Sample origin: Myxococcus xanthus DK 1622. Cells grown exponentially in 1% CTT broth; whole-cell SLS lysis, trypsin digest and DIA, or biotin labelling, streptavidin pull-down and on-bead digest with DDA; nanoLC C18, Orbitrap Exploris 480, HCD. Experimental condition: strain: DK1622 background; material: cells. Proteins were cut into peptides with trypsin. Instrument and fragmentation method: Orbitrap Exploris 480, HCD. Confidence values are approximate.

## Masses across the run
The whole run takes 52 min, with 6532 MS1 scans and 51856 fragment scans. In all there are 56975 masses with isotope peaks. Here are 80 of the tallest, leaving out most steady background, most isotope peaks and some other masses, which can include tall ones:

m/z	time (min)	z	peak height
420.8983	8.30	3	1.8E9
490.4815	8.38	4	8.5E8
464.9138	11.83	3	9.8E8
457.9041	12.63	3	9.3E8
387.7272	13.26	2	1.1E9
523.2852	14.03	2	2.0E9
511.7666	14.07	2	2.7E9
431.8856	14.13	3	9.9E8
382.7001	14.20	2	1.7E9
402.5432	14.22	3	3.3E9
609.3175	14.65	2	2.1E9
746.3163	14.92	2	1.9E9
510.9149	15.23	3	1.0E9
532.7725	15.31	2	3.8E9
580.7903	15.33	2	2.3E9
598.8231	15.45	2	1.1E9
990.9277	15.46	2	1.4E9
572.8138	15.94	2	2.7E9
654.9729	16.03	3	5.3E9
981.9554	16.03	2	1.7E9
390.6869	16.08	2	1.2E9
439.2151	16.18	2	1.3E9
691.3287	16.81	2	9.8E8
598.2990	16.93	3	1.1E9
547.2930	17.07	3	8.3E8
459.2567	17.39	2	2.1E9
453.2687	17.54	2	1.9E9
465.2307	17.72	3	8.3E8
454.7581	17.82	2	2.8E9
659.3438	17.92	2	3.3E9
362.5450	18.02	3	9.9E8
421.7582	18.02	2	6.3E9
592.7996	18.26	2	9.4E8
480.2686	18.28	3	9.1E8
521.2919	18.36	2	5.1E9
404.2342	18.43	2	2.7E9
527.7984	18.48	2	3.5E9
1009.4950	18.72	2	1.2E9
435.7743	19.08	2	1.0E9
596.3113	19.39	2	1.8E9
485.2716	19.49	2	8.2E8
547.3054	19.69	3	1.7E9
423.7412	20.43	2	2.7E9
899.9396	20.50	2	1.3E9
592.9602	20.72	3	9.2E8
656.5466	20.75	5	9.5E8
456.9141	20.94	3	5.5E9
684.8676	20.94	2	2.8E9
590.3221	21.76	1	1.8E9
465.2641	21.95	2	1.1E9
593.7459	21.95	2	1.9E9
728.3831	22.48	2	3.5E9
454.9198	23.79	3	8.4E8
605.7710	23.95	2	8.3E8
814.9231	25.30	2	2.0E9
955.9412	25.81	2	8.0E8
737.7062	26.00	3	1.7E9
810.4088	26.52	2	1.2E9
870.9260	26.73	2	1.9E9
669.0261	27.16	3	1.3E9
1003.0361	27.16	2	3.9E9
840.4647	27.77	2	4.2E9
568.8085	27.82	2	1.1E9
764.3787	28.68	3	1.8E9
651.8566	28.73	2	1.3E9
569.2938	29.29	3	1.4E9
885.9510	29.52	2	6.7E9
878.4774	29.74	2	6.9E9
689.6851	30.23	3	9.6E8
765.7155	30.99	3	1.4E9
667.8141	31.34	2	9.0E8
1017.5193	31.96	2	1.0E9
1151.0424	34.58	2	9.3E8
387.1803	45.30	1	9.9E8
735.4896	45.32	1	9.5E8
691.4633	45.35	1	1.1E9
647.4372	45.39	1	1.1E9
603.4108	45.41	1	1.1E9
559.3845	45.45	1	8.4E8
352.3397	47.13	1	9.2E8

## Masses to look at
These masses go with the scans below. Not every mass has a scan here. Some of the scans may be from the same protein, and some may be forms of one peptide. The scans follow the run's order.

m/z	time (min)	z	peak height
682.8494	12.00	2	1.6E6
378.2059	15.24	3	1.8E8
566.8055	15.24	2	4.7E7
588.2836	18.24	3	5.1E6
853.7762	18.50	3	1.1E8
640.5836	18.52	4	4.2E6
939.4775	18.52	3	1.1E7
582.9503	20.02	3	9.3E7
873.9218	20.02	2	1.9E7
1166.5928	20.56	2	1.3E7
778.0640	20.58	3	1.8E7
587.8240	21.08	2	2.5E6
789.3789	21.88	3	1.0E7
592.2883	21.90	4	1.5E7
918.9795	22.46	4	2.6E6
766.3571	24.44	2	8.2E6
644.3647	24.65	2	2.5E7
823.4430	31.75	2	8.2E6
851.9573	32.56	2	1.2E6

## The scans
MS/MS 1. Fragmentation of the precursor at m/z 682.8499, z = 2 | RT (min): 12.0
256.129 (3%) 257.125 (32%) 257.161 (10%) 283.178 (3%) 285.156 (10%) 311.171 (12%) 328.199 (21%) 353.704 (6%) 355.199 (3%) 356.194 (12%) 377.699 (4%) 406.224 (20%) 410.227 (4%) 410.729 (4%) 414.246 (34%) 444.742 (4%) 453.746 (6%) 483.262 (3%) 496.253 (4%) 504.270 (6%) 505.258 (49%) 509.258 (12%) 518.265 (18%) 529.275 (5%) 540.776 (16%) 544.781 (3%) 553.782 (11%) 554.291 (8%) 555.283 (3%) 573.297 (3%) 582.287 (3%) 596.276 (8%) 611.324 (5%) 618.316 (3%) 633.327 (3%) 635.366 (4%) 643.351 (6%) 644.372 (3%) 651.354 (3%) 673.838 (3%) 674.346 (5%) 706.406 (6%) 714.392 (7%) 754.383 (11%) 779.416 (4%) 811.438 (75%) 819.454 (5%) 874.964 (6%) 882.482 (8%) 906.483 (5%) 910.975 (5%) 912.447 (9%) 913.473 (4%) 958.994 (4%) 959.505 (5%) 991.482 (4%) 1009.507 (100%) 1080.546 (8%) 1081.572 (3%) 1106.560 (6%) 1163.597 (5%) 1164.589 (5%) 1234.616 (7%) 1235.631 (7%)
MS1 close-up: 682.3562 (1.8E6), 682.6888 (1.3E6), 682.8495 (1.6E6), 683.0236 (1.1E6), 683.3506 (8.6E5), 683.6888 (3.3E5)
Assigned peaks:
256.129,internal PTG
257.125,internal GGAA
257.161,a4
285.156,b4
328.199,a5
356.194,b5
377.699,y7^2
414.246,y4
496.253,y10-H2O^2
505.258,y10^2
529.275,y5
540.776,y11^2
554.291,b7
611.324,b8
673.838,precursor-H2O^2
674.346,precursor-NH3^2
754.383,y7
912.447,y9
1009.507,y10
1080.546,y11
Top hit: VGGAAPTGPQDPAAR, probability 99%
Source protein: Uncharacterized protein (MXAN_7390, Q1CVS6)

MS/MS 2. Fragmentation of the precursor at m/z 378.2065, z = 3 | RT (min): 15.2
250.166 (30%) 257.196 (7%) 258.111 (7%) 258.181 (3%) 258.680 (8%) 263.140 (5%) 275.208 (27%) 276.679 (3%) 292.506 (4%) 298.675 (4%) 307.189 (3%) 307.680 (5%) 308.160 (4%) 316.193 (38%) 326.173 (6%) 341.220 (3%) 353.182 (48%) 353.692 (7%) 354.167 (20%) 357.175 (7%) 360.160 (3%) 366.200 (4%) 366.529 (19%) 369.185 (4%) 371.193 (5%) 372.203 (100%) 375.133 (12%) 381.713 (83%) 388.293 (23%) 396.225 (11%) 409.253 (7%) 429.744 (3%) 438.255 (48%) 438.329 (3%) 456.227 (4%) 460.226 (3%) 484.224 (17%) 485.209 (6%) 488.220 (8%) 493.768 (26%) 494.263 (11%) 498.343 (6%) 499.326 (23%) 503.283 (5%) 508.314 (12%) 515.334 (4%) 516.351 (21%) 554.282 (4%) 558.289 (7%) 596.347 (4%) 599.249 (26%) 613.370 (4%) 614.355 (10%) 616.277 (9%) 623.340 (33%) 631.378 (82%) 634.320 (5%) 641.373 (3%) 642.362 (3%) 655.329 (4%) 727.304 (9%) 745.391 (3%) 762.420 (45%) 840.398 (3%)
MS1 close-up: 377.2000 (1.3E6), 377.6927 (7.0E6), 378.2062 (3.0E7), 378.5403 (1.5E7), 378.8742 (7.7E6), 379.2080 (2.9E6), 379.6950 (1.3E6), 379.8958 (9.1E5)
Assigned peaks:
250.166,y4-NH3^2
257.196,y2-H2O
258.111,b2
258.181,y2-NH3
258.680,y4^2
275.208,y2
292.506,y7^3
307.189,y5-H2O^2
307.680,y5-NH3^2
316.193,y5^2
353.182,b3-H2O
354.167,b3-NH3
357.175,internal DQL
360.160,internal LMD
371.193,b3
372.203,precursor-H2O^3
375.133,internal MDQ
381.713,y6^2
388.293,y3
429.744,y7-NH3^2
438.255,y7^2
484.224,b4-H2O
485.209,b4-NH3
488.220,internal LMDQ
493.768,y8-H2O^2
494.263,y8-NH3^2
498.343,y4-H2O
499.326,y4-NH3
516.351,y4
599.249,b5-H2O
613.370,y5-H2O
614.355,y5-NH3
631.378,y5
727.304,b6-H2O
745.391,y6-NH3
762.420,y6
840.398,b7-H2O
Top hit: QELMDQLKK, probability 99%
Source protein: Uncharacterized protein (MXAN_7390, Q1CVS6)

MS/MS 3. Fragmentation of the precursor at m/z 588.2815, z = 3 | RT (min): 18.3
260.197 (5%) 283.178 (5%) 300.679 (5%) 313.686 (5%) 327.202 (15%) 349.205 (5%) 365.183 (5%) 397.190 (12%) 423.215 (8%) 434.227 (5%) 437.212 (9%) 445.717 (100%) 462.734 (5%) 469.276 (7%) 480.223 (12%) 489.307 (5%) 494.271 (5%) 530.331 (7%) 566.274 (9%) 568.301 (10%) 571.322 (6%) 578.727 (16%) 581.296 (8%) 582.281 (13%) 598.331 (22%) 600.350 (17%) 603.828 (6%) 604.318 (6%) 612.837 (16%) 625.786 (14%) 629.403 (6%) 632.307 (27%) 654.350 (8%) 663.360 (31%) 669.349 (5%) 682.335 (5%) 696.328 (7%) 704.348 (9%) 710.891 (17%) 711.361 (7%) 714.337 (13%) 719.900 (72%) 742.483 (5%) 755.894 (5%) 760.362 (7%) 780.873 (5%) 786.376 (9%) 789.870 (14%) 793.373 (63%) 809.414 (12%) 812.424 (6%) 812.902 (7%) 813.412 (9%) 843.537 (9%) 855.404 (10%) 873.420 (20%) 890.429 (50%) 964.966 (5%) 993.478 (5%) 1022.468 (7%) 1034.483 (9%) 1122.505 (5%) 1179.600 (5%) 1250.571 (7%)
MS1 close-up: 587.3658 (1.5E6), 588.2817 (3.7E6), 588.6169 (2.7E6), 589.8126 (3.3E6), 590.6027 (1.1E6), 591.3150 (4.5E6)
Assigned peaks:
365.183,b7^2
397.190,y7^2
434.227,y4
437.212,b9^2
445.717,y8^2
480.223,y9-H2O^2
566.274,y11^2
581.296,y5
582.281,precursor-H2O^3
604.318,a6
632.307,b6
696.328,y6
711.361,b7-H2O
786.376,b8
793.373,y7
809.414,b9-CH4SO
855.404,b9-H2O
873.420,b9
890.429,y8
1034.483,y10
Top hit: GM[Oxidation]KGELPGSPPDFEASK, probability 99%
Source protein: Uncharacterized protein (MXAN_7390, Q1CVS6)

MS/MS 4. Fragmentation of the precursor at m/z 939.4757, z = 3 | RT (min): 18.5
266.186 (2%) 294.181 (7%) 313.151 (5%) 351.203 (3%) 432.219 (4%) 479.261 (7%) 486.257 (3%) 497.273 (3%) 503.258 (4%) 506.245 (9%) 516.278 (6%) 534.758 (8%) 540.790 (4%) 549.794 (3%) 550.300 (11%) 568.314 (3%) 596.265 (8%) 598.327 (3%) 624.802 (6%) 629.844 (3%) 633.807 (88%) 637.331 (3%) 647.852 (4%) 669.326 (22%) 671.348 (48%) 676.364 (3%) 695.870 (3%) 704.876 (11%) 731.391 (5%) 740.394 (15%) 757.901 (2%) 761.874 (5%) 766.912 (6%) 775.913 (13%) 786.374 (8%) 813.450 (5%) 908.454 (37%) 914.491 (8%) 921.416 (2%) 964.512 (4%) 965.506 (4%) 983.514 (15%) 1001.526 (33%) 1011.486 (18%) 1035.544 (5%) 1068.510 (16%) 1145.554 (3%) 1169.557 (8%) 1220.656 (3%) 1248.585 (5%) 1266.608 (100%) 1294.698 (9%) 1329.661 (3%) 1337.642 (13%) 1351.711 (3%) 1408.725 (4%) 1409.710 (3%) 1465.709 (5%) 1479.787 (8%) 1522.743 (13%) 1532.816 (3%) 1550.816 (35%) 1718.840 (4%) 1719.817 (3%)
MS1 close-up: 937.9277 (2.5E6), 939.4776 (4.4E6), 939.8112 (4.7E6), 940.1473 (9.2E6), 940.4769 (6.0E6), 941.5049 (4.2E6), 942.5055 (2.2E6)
Assigned peaks:
294.181,internal PPV
313.151,b4-H2O
351.203,internal PPVG
432.219,y3
479.261,internal PPVGGA
486.257,internal PSLTS
503.258,y4
506.245,y9^2
516.278,b6
534.758,y10^2
540.790,b12-H2O^2
549.794,b12^2
596.265,internal PTGPQD
598.327,b13^2
624.802,y12-H2O^2
633.807,y12^2
647.852,b14^2
669.326,y13^2
671.348,y6
676.364,b15^2
695.870,b16-H2O^2
704.876,b16^2
731.391,b17-H2O^2
740.394,b17^2
761.874,y16^2
766.912,b18-H2O^2
775.913,b18^2
786.374,y7
813.450,b9
908.454,y19^2
914.491,b10
983.514,b11-H2O
1001.526,b11
1011.486,y9
1068.510,y10
1169.557,y11
1248.585,y12-H2O
1266.608,y12
1294.698,b14
1337.642,y13
1351.711,b15
1465.709,y15
1479.787,b17
1532.816,b18-H2O
1550.816,b18
1718.840,y18
Top hit: ASTAGKPSLTSPPVGGAAPTGPQDPAARQE, probability 99%
Source protein: Uncharacterized protein (MXAN_7390, Q1CVS6)

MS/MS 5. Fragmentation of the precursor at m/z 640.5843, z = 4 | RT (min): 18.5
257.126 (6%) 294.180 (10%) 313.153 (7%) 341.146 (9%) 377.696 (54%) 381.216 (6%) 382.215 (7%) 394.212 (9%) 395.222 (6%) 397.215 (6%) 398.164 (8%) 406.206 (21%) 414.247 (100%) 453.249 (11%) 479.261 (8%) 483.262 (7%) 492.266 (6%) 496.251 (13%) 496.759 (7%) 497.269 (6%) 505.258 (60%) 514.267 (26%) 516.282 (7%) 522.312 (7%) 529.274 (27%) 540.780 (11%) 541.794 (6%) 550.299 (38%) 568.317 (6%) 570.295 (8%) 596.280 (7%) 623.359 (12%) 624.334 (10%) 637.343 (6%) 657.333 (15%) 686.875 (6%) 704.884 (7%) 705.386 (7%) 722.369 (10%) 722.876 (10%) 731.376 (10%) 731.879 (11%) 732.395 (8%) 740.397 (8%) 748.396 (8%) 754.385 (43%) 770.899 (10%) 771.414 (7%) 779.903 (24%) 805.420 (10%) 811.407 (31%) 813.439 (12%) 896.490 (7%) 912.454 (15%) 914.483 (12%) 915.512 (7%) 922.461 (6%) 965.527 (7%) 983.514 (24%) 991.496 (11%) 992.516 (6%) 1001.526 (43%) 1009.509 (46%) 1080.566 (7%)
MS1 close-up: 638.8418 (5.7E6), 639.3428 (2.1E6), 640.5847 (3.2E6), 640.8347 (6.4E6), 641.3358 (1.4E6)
Against scan 4, the neutral mass is about 257.10 Da lighter. The peaks in common include that scan's b6, b11 and b17^2. Shifted by that mass, divided by the ion's charge: scan 4's y6 to 414.247 (y4 here), y7 to 529.274 (y5 here), y9 to 754.385 (y7 here), y9^2 to 377.696 (y7^2 here), y10 to 811.407 (y8 here).
Assigned peaks:
257.126,internal GGAA
294.180,internal PPV
313.153,b4-H2O
341.146,internal PQD
377.696,y7^2
381.216,internal SPPV
406.206,y8^2
414.247,y4
453.249,internal PVGGAA
479.261,internal PPVGGA
492.266,b11-H2O^2
496.251,y10-H2O^2
505.258,y10^2
516.282,b6
529.274,y5
540.780,y11^2
657.333,y6
722.369,y16-H2O^2
722.876,y16-H2O^2 iso1
731.376,y16^2
731.879,b17-NH3^2
740.397,b17^2
754.385,y7
770.899,y17-H2O^2
779.903,y17^2
811.407,y8
896.490,b10-H2O
912.454,y9
983.514,b11-H2O
991.496,y10-H2O
1001.526,b11
1009.509,y10
1080.566,b12-H2O
Top hit: ASTAGKPSLTSPPVGGAAPTGPQDPAAR, probability 99%
Source protein: Uncharacterized protein (MXAN_7390, Q1CVS6)

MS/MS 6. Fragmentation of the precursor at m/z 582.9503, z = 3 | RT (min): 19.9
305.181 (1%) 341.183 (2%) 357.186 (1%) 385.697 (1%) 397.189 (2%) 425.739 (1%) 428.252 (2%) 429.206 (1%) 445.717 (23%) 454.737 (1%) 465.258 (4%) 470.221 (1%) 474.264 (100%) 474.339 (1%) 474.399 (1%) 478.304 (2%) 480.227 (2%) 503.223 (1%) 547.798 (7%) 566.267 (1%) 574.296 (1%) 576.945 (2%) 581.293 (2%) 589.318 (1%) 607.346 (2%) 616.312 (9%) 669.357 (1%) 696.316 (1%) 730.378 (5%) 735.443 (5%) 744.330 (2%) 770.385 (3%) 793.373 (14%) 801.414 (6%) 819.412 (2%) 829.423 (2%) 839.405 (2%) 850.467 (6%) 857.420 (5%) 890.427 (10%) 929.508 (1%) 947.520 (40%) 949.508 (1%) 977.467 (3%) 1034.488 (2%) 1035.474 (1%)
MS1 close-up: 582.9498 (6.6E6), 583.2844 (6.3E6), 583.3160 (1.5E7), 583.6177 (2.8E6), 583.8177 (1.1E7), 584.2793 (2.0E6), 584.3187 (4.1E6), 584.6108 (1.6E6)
Relative to scan 3, the neutral mass is about 15.99 Da lighter. Recurring here: that scan's y5, y6, y7, y7^2, y8, y8^2, y10 and y11^2. Shifted by that mass, divided by the ion's charge: scan 3's b6 to 616.312, b7^2 to 357.186, b8 to 770.385, b9 to 857.420, b9^2 to 429.206.
Assigned peaks:
305.181,y3
357.186,b7^2
385.697,b8^2
397.189,y7^2
428.252,internal KGEL
429.206,b9^2
445.717,y8^2
480.227,y9-H2O^2
503.223,b5
566.267,y11^2
576.945,precursor-H2O^3
581.293,y5
616.312,b6
696.316,y6
770.385,b8
793.373,y7
829.423,a9
839.405,b9-H2O
857.420,b9
890.427,y8
977.467,y9
1034.488,y10
Top hit: GMKGELPGSPPDFEASK, probability 99%
Source protein: Uncharacterized protein (MXAN_7390, Q1CVS6)
Probable second peptide in the scan: AFPDKEFLAK (2+), giving y4 478.304, y5 607.346, y6 735.443, y7 850.467, y8 947.520

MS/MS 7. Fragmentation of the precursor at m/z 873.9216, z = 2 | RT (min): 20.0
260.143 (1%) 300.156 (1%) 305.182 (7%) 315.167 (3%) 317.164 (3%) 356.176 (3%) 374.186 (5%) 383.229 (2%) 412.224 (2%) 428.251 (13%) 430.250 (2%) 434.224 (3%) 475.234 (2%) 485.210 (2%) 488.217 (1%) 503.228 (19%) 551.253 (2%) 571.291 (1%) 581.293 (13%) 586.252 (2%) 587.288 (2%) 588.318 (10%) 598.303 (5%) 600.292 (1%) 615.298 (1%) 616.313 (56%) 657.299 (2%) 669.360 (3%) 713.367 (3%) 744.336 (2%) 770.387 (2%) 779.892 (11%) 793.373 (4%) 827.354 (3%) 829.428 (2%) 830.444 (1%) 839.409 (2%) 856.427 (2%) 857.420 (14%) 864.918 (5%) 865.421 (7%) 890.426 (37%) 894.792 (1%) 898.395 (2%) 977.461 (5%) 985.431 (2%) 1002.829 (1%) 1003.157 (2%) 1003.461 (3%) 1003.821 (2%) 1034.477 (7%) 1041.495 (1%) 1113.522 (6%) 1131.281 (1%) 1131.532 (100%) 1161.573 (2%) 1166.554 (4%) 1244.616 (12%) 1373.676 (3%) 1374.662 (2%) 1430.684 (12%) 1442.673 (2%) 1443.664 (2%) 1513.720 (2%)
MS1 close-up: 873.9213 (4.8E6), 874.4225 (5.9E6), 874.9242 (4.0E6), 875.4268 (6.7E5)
Same neutral mass as scan 6, in a different charge state and at about the same time. The peaks in common include scan 6's b8, b9, y3, y5, y7, y8, y9 and y10.
Assigned peaks:
260.143,internal MK
300.156,internal GEL
305.182,y3
315.167,internal KGE
317.164,b3
356.176,b4-H2O
374.186,b4
428.251,internal KGEL
434.224,y4
475.234,a5
503.228,b5
581.293,y5
586.252,internal PPDFE
588.318,a6
598.303,b6-H2O
616.313,b6
713.367,b7
770.387,b8
779.892,y15^2
793.373,y7
829.428,a9
839.409,b9-H2O
857.420,b9
864.918,precursor-H2O^2
865.421,precursor-H2O^2 iso1
890.426,y8
977.461,y9
1034.477,y10
1113.522,y11-H2O
1131.532,y11
1166.554,b12
1244.616,y12
1430.684,y14
1442.673,b14
1443.664,b14 iso1
Top hit: GMKGELPGSPPDFEASK, probability 99%
Source protein: Uncharacterized protein (MXAN_7390, Q1CVS6)

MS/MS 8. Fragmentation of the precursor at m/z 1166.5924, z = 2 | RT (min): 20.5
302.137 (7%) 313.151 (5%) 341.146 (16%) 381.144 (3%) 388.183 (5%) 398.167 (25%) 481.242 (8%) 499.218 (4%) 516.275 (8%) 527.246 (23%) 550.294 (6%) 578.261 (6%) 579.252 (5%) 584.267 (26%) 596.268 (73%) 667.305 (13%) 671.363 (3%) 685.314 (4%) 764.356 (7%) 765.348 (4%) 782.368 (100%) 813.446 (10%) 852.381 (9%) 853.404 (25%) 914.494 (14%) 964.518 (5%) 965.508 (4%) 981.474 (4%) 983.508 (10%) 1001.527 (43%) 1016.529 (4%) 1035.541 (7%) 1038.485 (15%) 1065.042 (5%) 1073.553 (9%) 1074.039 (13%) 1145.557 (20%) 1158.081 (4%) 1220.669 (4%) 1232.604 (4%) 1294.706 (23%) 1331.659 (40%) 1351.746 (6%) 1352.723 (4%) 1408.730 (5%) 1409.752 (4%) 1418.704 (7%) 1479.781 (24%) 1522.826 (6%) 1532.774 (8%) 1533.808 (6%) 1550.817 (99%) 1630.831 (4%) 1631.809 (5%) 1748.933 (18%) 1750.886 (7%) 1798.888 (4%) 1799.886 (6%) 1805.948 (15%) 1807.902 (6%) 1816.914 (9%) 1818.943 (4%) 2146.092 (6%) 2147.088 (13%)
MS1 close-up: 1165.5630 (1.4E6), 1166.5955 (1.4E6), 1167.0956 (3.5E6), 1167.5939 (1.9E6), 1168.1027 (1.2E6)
Relative to scan 5, this peptide measures about 227.14 Da lighter. Recurring here: that scan's b6 and b11. Shifted by that mass: scan 5's y5 to 302.137 (y3 here), y7 to 527.246 (y5 here), y8 to 584.267 (y6 here), y9 to 685.314 (y7 here), y10 to 782.368 (y8 here).
Assigned peaks:
302.137,y3
313.151,b4-H2O
341.146,internal PQD
388.183,b5
398.167,internal GPQD
481.242,internal PTGPQ
516.275,b6
527.246,y5
584.267,y6
596.268,internal PTGPQD
667.305,y7-H2O
685.314,y7
764.356,y8-H2O
765.348,y8-NH3
782.368,y8
813.446,b9
853.404,y9
914.494,b10
981.474,y11
983.508,b11-H2O
1001.527,b11
1038.485,y12
1065.042,b24-NH3^2
1073.553,b24^2
1158.081,precursor-NH3^2
1294.706,b14
1331.659,y15
1408.730,b16
1418.704,y16
1479.781,b17
1522.826,a18
1533.808,b18-NH3
1550.817,b18
1630.831,b19-NH3
1748.933,b20
1798.888,y20-H2O
1799.886,y20-NH3
1805.948,b21
1816.914,y20
2146.092,b24
2147.088,b24 iso1
Top hit: ASTAGKPSLTSPPVGGAAPTGPQDPA, probability 99%
Source protein: Uncharacterized protein (MXAN_7390, Q1CVS6)

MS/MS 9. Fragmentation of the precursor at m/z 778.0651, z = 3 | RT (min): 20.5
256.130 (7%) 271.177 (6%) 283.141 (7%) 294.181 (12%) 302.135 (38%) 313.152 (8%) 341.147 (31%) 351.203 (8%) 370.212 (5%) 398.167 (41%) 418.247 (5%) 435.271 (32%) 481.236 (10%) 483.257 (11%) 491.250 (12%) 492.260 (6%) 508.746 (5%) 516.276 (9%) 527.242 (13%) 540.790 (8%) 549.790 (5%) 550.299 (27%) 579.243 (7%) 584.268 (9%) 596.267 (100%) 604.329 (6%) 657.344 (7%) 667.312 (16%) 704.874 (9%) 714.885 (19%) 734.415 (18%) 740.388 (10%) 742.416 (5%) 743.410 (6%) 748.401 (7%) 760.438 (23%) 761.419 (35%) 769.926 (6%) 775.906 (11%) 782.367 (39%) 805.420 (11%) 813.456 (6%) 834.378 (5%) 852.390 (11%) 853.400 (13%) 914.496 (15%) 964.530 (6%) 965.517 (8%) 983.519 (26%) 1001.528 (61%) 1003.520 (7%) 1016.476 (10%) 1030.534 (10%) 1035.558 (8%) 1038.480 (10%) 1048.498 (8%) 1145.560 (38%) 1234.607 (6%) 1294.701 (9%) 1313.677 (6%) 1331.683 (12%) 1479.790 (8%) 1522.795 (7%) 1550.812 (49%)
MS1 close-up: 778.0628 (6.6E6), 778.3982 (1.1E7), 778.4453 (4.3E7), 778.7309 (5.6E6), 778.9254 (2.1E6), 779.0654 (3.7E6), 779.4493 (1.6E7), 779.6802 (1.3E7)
The same neutral mass as scan 8, in a different charge state and at about the same time. Recurring here: scan 8's b18, y3, y5, y6, y8, y9, y12 and y15.
Assigned peaks:
256.130,internal PTG
283.141,internal GPQ
294.181,internal PPV
302.135,y3
313.152,b4-H2O
341.147,internal PQD
351.203,internal PPVG
398.167,internal GPQD
481.236,internal PTGPQ
492.260,b11-H2O^2
516.276,b6
527.242,y5
540.790,b12-H2O^2
549.790,b12^2
584.268,y6
596.267,internal PTGPQD
667.312,y7-H2O
704.874,b16^2
740.388,b17^2
775.906,b18^2
782.367,y8
813.456,b9
853.400,y9
914.496,b10
983.519,b11-H2O
1001.528,b11
1038.480,y12
1234.607,y14
1294.701,b14
1331.683,y15
1479.790,b17
1550.812,b18
Top hit: ASTAGKPSLTSPPVGGAAPTGPQDPA, probability 90%
Source protein: Uncharacterized protein (MXAN_7390, Q1CVS6)

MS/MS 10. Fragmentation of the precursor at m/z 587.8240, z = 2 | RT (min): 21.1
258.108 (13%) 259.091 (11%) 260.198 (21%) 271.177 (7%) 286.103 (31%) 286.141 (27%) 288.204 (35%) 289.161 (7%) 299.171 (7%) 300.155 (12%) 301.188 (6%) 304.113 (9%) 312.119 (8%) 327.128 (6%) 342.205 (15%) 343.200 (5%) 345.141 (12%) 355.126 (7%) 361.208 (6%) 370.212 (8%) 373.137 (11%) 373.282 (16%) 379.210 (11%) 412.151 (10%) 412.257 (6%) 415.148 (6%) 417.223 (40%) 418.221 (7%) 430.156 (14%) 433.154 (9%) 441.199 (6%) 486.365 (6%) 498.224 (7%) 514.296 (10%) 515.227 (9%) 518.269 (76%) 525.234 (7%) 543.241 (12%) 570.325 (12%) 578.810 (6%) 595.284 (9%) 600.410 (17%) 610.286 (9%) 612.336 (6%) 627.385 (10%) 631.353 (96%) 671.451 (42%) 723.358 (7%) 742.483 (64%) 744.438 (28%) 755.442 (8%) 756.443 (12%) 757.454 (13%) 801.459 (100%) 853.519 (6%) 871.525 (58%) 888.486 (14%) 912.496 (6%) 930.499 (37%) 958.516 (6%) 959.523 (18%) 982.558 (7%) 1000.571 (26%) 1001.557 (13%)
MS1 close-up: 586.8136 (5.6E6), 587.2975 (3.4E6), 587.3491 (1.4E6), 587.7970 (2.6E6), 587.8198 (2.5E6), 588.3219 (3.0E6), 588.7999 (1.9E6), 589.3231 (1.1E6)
Assigned peaks:
260.198,y2
286.103,b3-H2O
299.171,internal ANI
304.113,b3
370.212,internal AANI
373.282,y3
412.257,internal ANIL
415.148,b4-H2O
433.154,b4
486.365,y4
578.810,precursor-H2O^2
600.410,y5
671.451,y6
742.483,y7
853.519,y8-H2O
871.525,y8
982.558,y9-H2O
1000.571,y9
Top hit: SSEEAANILIK, probability 90%
Source protein: Uncharacterized protein (MXAN_7390, Q1CVS6)

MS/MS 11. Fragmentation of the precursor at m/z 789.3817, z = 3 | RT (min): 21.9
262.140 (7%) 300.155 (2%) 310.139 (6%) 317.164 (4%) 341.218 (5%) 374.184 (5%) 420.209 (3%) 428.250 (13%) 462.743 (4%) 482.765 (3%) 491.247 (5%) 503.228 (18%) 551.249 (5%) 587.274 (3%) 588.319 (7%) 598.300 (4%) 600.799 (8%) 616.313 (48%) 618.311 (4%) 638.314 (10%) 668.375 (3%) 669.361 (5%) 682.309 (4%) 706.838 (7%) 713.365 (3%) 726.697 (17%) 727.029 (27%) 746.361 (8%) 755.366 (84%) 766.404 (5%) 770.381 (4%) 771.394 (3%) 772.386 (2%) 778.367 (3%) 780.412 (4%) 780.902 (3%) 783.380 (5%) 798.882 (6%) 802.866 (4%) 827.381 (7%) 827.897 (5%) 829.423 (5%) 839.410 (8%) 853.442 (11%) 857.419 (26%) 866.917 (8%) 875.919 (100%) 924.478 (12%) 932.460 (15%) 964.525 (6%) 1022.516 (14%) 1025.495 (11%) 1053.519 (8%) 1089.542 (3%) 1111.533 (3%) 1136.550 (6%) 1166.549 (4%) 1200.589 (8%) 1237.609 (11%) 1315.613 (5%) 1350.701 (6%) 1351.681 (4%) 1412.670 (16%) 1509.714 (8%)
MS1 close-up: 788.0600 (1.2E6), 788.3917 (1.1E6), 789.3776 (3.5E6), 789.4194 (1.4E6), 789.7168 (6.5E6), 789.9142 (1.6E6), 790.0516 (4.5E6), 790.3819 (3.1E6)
Compared with scan 6, the neutral mass is about 619.29 Da heavier. The peaks in common include scan 6's b5, b6, b8 and b9. Moved by the same mass, divided by the ion's charge: scan 6's y3 to 924.478 (y8 here), y5 to 1200.589 (y10 here), y6 to 1315.613 (y11 here), y7 to 1412.670 (y12 here), y7^2 to 706.838 (y12^2 here).
Assigned peaks:
262.140,y2
300.155,internal GEL
310.139,internal PPD
317.164,b3
374.184,b4
420.209,b9-H2O^2
428.250,internal KGEL
462.743,y8^2
491.247,y4
503.228,b5
551.249,internal PGSPPD
588.319,a6
598.300,b6-H2O
600.799,y10^2
616.313,b6
638.314,y5
706.838,y12^2
713.365,b7
726.697,y20^3
727.029,y20^3 iso1
746.361,y13-H2O^2
755.366,y13^2
766.404,y6
770.381,b8
783.380,precursor-H2O^3
798.882,y14^2
829.423,a9
839.410,b9-H2O
853.442,y7
857.419,b9
866.917,y16-H2O^2
875.919,y16^2
924.478,y8
932.460,y17^2
1025.495,y19^2
1053.519,y9
1089.542,y20^2
1166.549,b12
1200.589,y10
1315.613,y11
1412.670,y12
1509.714,y13
Top hit: GMKGELPGSPPDFEASKFTQDK, probability 99%
Source protein: Uncharacterized protein (MXAN_7390, Q1CVS6)

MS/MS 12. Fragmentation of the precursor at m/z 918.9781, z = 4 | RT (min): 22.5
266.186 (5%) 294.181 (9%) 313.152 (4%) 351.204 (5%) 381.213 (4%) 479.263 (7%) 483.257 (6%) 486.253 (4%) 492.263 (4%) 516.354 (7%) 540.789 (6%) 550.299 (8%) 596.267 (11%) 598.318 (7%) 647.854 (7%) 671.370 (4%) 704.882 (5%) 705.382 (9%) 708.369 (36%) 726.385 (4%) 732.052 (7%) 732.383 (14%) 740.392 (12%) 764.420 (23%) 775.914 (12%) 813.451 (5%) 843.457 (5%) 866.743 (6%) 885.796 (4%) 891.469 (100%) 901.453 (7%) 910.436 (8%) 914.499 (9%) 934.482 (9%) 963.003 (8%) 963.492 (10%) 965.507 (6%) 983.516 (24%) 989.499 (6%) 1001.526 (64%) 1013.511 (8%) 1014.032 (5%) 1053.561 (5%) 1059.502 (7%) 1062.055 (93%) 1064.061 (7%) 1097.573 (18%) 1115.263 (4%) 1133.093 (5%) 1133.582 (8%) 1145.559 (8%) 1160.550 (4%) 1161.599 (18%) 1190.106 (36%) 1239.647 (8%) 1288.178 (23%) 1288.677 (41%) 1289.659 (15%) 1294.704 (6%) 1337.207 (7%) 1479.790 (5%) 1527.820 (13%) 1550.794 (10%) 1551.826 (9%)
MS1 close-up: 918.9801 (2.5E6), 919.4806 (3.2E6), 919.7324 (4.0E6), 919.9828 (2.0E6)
Compared with scan 4, the neutral mass is about 856.48 Da heavier. Shared peaks include that scan's b13^2, b14, b14^2, b16^2, b17, b17^2, b18 and b18^2. Moved by the same mass, divided by the ion's charge: scan 4's y6 to 1527.820 (y13 here), y9^2 to 934.482 (y16^2 here), y10^2 to 963.003 (y17^2 here), y12^2 to 1062.055 (y19^2 here), y13^2 to 1097.573 (y20^2 here).
Assigned peaks:
294.181,internal PPV
313.152,b4-H2O
351.204,internal PPVG
381.213,internal SPPV
479.263,internal PPVGGA
492.263,b11-H2O^2
516.354,y4
540.789,b12-H2O^2
596.267,internal PTGPQD
598.318,b13^2
647.854,b14^2
671.370,y11-H2O^2
704.882,b16^2
708.369,y19^3
732.052,y20^3
732.383,y20^3 iso1
740.392,b17^2
764.420,y13^2
775.914,b18^2
813.451,b9
891.469,y26^3
914.499,b10
934.482,y16^2
963.003,y17^2
983.516,b11-H2O
1001.526,b11
1013.511,y18^2
1062.055,y19^2
1097.573,y20^2
1133.093,y21^2
1133.582,b35^3
1161.599,y22^2
1190.106,y23^2
1239.647,y24^2
1288.178,y25^2
1288.677,y25^2 iso1
1294.704,b14
1479.790,b17
1527.820,y13
1550.794,b18
Top hit: ASTAGKPSLTSPPVGGAAPTGPQDPAARQELMDQLKK, probability 90%
Source protein: Uncharacterized protein (MXAN_7390, Q1CVS6)

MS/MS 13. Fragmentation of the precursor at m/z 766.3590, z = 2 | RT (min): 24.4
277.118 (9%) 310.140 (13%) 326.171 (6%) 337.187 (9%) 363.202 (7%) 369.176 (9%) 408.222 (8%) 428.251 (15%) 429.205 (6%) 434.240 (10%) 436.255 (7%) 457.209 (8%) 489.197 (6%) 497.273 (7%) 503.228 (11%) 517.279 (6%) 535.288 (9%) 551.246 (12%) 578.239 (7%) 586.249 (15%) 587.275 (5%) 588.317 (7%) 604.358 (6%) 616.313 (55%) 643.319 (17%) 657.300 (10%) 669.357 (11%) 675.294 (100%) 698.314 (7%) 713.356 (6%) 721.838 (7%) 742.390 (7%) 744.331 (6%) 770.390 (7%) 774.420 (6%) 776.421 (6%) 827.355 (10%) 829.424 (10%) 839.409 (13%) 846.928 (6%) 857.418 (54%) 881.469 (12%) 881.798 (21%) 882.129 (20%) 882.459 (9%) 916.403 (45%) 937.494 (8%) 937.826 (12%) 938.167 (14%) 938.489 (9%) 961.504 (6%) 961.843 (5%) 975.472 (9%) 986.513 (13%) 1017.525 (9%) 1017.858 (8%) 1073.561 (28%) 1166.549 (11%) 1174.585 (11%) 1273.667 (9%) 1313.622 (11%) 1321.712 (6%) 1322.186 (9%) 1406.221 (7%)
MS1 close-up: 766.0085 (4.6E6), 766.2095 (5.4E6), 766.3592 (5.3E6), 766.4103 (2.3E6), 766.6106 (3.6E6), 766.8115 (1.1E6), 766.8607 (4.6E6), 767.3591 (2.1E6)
Against scan 7, this peptide measures about 215.13 Da lighter. The peaks in common include that scan's b5, b6, b7, b8, b9 and b12. Shifted by that mass: scan 7's y7 to 578.239 (y5 here), y8 to 675.294 (y6 here), y11 to 916.403 (y9 here).
Assigned peaks:
277.118,internal FE
310.140,internal PPD
428.251,internal KGEL
429.205,b9^2
457.209,internal PPDF
489.197,internal PDFE
503.228,b5
551.246,internal PGSPPD
578.239,y5
586.249,internal PPDFE
588.317,a6
616.313,b6
657.300,y6-H2O
675.294,y6
713.356,b7
721.838,b14^2
742.390,a8
744.331,y7-H2O
770.390,b8
829.424,a9
839.409,b9-H2O
857.418,b9
916.403,y9
1166.549,b12
1313.622,b13
Top hit: GMKGELPGSPPDFEA, probability 99%
Source protein: Uncharacterized protein (MXAN_7390, Q1CVS6)

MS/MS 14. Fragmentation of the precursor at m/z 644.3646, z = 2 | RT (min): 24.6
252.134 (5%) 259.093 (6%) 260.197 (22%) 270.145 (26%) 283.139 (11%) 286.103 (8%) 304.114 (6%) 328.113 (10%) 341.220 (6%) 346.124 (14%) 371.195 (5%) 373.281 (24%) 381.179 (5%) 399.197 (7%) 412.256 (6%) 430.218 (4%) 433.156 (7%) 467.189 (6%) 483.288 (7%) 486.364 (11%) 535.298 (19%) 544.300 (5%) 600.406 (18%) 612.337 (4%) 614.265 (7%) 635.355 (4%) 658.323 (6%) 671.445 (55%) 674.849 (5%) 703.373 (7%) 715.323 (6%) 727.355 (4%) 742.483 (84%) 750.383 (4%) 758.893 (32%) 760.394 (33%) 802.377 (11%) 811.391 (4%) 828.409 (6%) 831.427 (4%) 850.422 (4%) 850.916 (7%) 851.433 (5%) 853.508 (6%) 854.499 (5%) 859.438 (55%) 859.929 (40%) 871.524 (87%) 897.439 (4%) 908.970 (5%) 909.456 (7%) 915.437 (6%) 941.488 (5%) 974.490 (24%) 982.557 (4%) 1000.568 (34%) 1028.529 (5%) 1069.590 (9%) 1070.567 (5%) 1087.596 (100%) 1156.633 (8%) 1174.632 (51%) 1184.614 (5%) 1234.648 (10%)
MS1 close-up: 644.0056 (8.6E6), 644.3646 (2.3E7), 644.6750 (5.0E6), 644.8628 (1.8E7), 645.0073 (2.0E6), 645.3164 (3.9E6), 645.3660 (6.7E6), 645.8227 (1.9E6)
Relative to scan 10, the neutral mass is about 113.08 Da heavier. Shared peaks include scan 10's y2, y3, y4, y5, y6, y7, y8 and y9.
Assigned peaks:
259.093,internal EE
260.197,y2
270.145,b3-H2O
286.103,internal SSE-H2O
304.114,internal SSE
328.113,internal SEE-H2O
341.220,internal NIL
346.124,internal SEE
373.281,y3
412.256,internal ANIL
433.156,internal SSEE
486.364,y4
535.298,y10-H2O^2
544.300,y10^2
600.406,y5
635.355,precursor-H2O^2
671.445,y6
742.483,y7
853.508,y8-H2O
854.499,y8-NH3
871.524,y8
897.439,b9-H2O
915.437,b9
982.557,y9-H2O
1000.568,y9
1028.529,b10
1069.590,y10-H2O
1070.567,y10-NH3
1087.596,y10
1174.632,y11
Top hit: LSSEEAANILIK, probability 90%
Source protein: Uncharacterized protein (MXAN_7390, Q1CVS6)

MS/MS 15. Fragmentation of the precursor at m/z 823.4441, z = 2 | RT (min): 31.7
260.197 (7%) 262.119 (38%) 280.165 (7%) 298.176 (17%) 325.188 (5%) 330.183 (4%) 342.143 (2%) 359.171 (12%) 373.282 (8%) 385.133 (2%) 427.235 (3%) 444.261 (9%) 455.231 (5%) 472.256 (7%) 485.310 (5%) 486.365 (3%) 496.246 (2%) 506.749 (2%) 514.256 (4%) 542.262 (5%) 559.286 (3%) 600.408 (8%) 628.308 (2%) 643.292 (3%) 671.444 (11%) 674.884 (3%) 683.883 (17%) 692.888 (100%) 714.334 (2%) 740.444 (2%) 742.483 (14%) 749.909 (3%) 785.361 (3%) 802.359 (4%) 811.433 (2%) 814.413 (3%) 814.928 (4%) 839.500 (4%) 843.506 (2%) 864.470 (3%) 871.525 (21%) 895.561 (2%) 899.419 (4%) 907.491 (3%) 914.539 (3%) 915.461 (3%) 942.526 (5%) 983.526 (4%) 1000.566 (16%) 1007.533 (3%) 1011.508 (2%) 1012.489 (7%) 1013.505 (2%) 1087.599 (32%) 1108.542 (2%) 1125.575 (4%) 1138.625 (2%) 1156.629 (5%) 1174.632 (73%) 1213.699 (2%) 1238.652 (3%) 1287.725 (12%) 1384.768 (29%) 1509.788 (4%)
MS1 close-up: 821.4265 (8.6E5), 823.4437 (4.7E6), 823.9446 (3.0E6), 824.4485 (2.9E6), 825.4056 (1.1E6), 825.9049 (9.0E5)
Against scan 14, the neutral mass is about 358.16 Da heavier. Shared peaks include scan 14's y4, y5, y6, y7, y8, y9, y10 and y11.
Assigned peaks:
260.197,y2
262.119,b2
280.165,internal PLS-H2O
298.176,internal PLS
325.188,internal NPL
342.143,b3-NH3
359.171,b3
373.282,y3
444.261,a4
455.231,b4-NH3
472.256,b4
486.365,y4
542.262,b5-NH3
559.286,b5
600.408,y5
628.308,b6-H2O
643.292,internal PLSSEE
671.444,y6
683.883,y13-H2O^2
692.888,y13^2
742.483,y7
749.909,y14^2
814.928,precursor-NH3^2
871.525,y8
1000.566,y9
1087.599,y10
1156.629,y11-H2O
1174.632,y11
1287.725,y12
1384.768,y13
Top hit: FNPLSSEEAANILIK, probability 99%
Source protein: Uncharacterized protein (MXAN_7390, Q1CVS6)

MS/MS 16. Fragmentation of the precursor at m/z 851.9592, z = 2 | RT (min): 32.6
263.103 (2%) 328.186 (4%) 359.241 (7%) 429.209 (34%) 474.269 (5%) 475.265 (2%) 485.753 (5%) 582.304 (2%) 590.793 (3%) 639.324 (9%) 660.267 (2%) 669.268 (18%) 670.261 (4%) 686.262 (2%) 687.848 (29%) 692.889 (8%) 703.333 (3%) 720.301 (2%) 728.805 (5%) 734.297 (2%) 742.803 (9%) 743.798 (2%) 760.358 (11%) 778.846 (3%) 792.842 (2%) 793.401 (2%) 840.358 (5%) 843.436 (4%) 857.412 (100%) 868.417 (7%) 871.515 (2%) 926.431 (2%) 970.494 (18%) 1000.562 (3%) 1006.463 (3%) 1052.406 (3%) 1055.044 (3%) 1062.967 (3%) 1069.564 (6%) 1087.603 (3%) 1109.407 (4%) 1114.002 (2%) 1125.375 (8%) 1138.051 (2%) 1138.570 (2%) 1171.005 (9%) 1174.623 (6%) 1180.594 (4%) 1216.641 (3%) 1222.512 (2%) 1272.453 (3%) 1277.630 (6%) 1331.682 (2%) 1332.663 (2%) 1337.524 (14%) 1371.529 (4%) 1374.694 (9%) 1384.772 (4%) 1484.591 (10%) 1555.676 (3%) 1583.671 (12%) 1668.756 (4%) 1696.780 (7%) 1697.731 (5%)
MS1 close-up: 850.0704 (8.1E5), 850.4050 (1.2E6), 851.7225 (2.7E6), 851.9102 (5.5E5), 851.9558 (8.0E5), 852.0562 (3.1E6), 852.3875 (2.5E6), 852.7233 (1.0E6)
Relative to scan 15, this peptide measures about 57.03 Da heavier. The peaks in common include that scan's y8, y9, y10, y11, y13 and y13^2.
Assigned peaks:
692.889,y13^2
703.333,b7
843.436,precursor-NH3^2
871.515,y8
1000.562,y9
1069.564,y10-H2O
1087.603,y10
1174.623,y11
1384.772,y13
Top hit: GFNPLSSEEAANILIK, probability 65%
Source protein: Uncharacterized protein (MXAN_7390, Q1CVS6), if the peptide is right

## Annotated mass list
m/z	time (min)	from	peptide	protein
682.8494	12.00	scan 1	VGGAAPTGPQDPAAR	Uncharacterized protein (Q1CVS6)
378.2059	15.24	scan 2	QELMDQLKK	Uncharacterized protein (Q1CVS6)
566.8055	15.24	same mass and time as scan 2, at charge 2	QELMDQLKK	Uncharacterized protein (Q1CVS6)
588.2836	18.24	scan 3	GM[Oxidation]KGELPGSPPDFEASK	Uncharacterized protein (Q1CVS6)
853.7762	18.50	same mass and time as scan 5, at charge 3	ASTAGKPSLTSPPVGGAAPTGPQDPAAR	Uncharacterized protein (Q1CVS6)
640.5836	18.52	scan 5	ASTAGKPSLTSPPVGGAAPTGPQDPAAR	Uncharacterized protein (Q1CVS6)
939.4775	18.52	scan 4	ASTAGKPSLTSPPVGGAAPTGPQDPAARQE	Uncharacterized protein (Q1CVS6)
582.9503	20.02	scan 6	GMKGELPGSPPDFEASK	Uncharacterized protein (Q1CVS6)
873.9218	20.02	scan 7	GMKGELPGSPPDFEASK	Uncharacterized protein (Q1CVS6)
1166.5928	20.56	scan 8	ASTAGKPSLTSPPVGGAAPTGPQDPA	Uncharacterized protein (Q1CVS6)
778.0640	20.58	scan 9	ASTAGKPSLTSPPVGGAAPTGPQDPA	Uncharacterized protein (Q1CVS6)
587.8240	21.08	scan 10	SSEEAANILIK	Uncharacterized protein (Q1CVS6)
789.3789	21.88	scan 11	GMKGELPGSPPDFEASKFTQDK	Uncharacterized protein (Q1CVS6)
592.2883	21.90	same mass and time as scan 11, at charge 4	GMKGELPGSPPDFEASKFTQDK	Uncharacterized protein (Q1CVS6)
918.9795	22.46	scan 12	ASTAGKPSLTSPPVGGAAPTGPQDPAARQELMDQLKK	Uncharacterized protein (Q1CVS6)
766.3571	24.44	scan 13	GMKGELPGSPPDFEA	Uncharacterized protein (Q1CVS6)
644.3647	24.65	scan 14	LSSEEAANILIK	Uncharacterized protein (Q1CVS6)
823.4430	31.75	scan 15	FNPLSSEEAANILIK	Uncharacterized protein (Q1CVS6)
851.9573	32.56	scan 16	GFNPLSSEEAANILIK (uncertain)	Uncharacterized protein (Q1CVS6), if the peptide is right

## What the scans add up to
- Scans 1, 2, 3, 4, 5, 6, 7, 8, 9, 10, 11, 12, 13, 14 and 15: 12 peptides of Uncharacterized protein (MXAN_7390, Q1CVS6). These scans cover residues 95-168 of its 176 residues. Scan 16 may belong here too.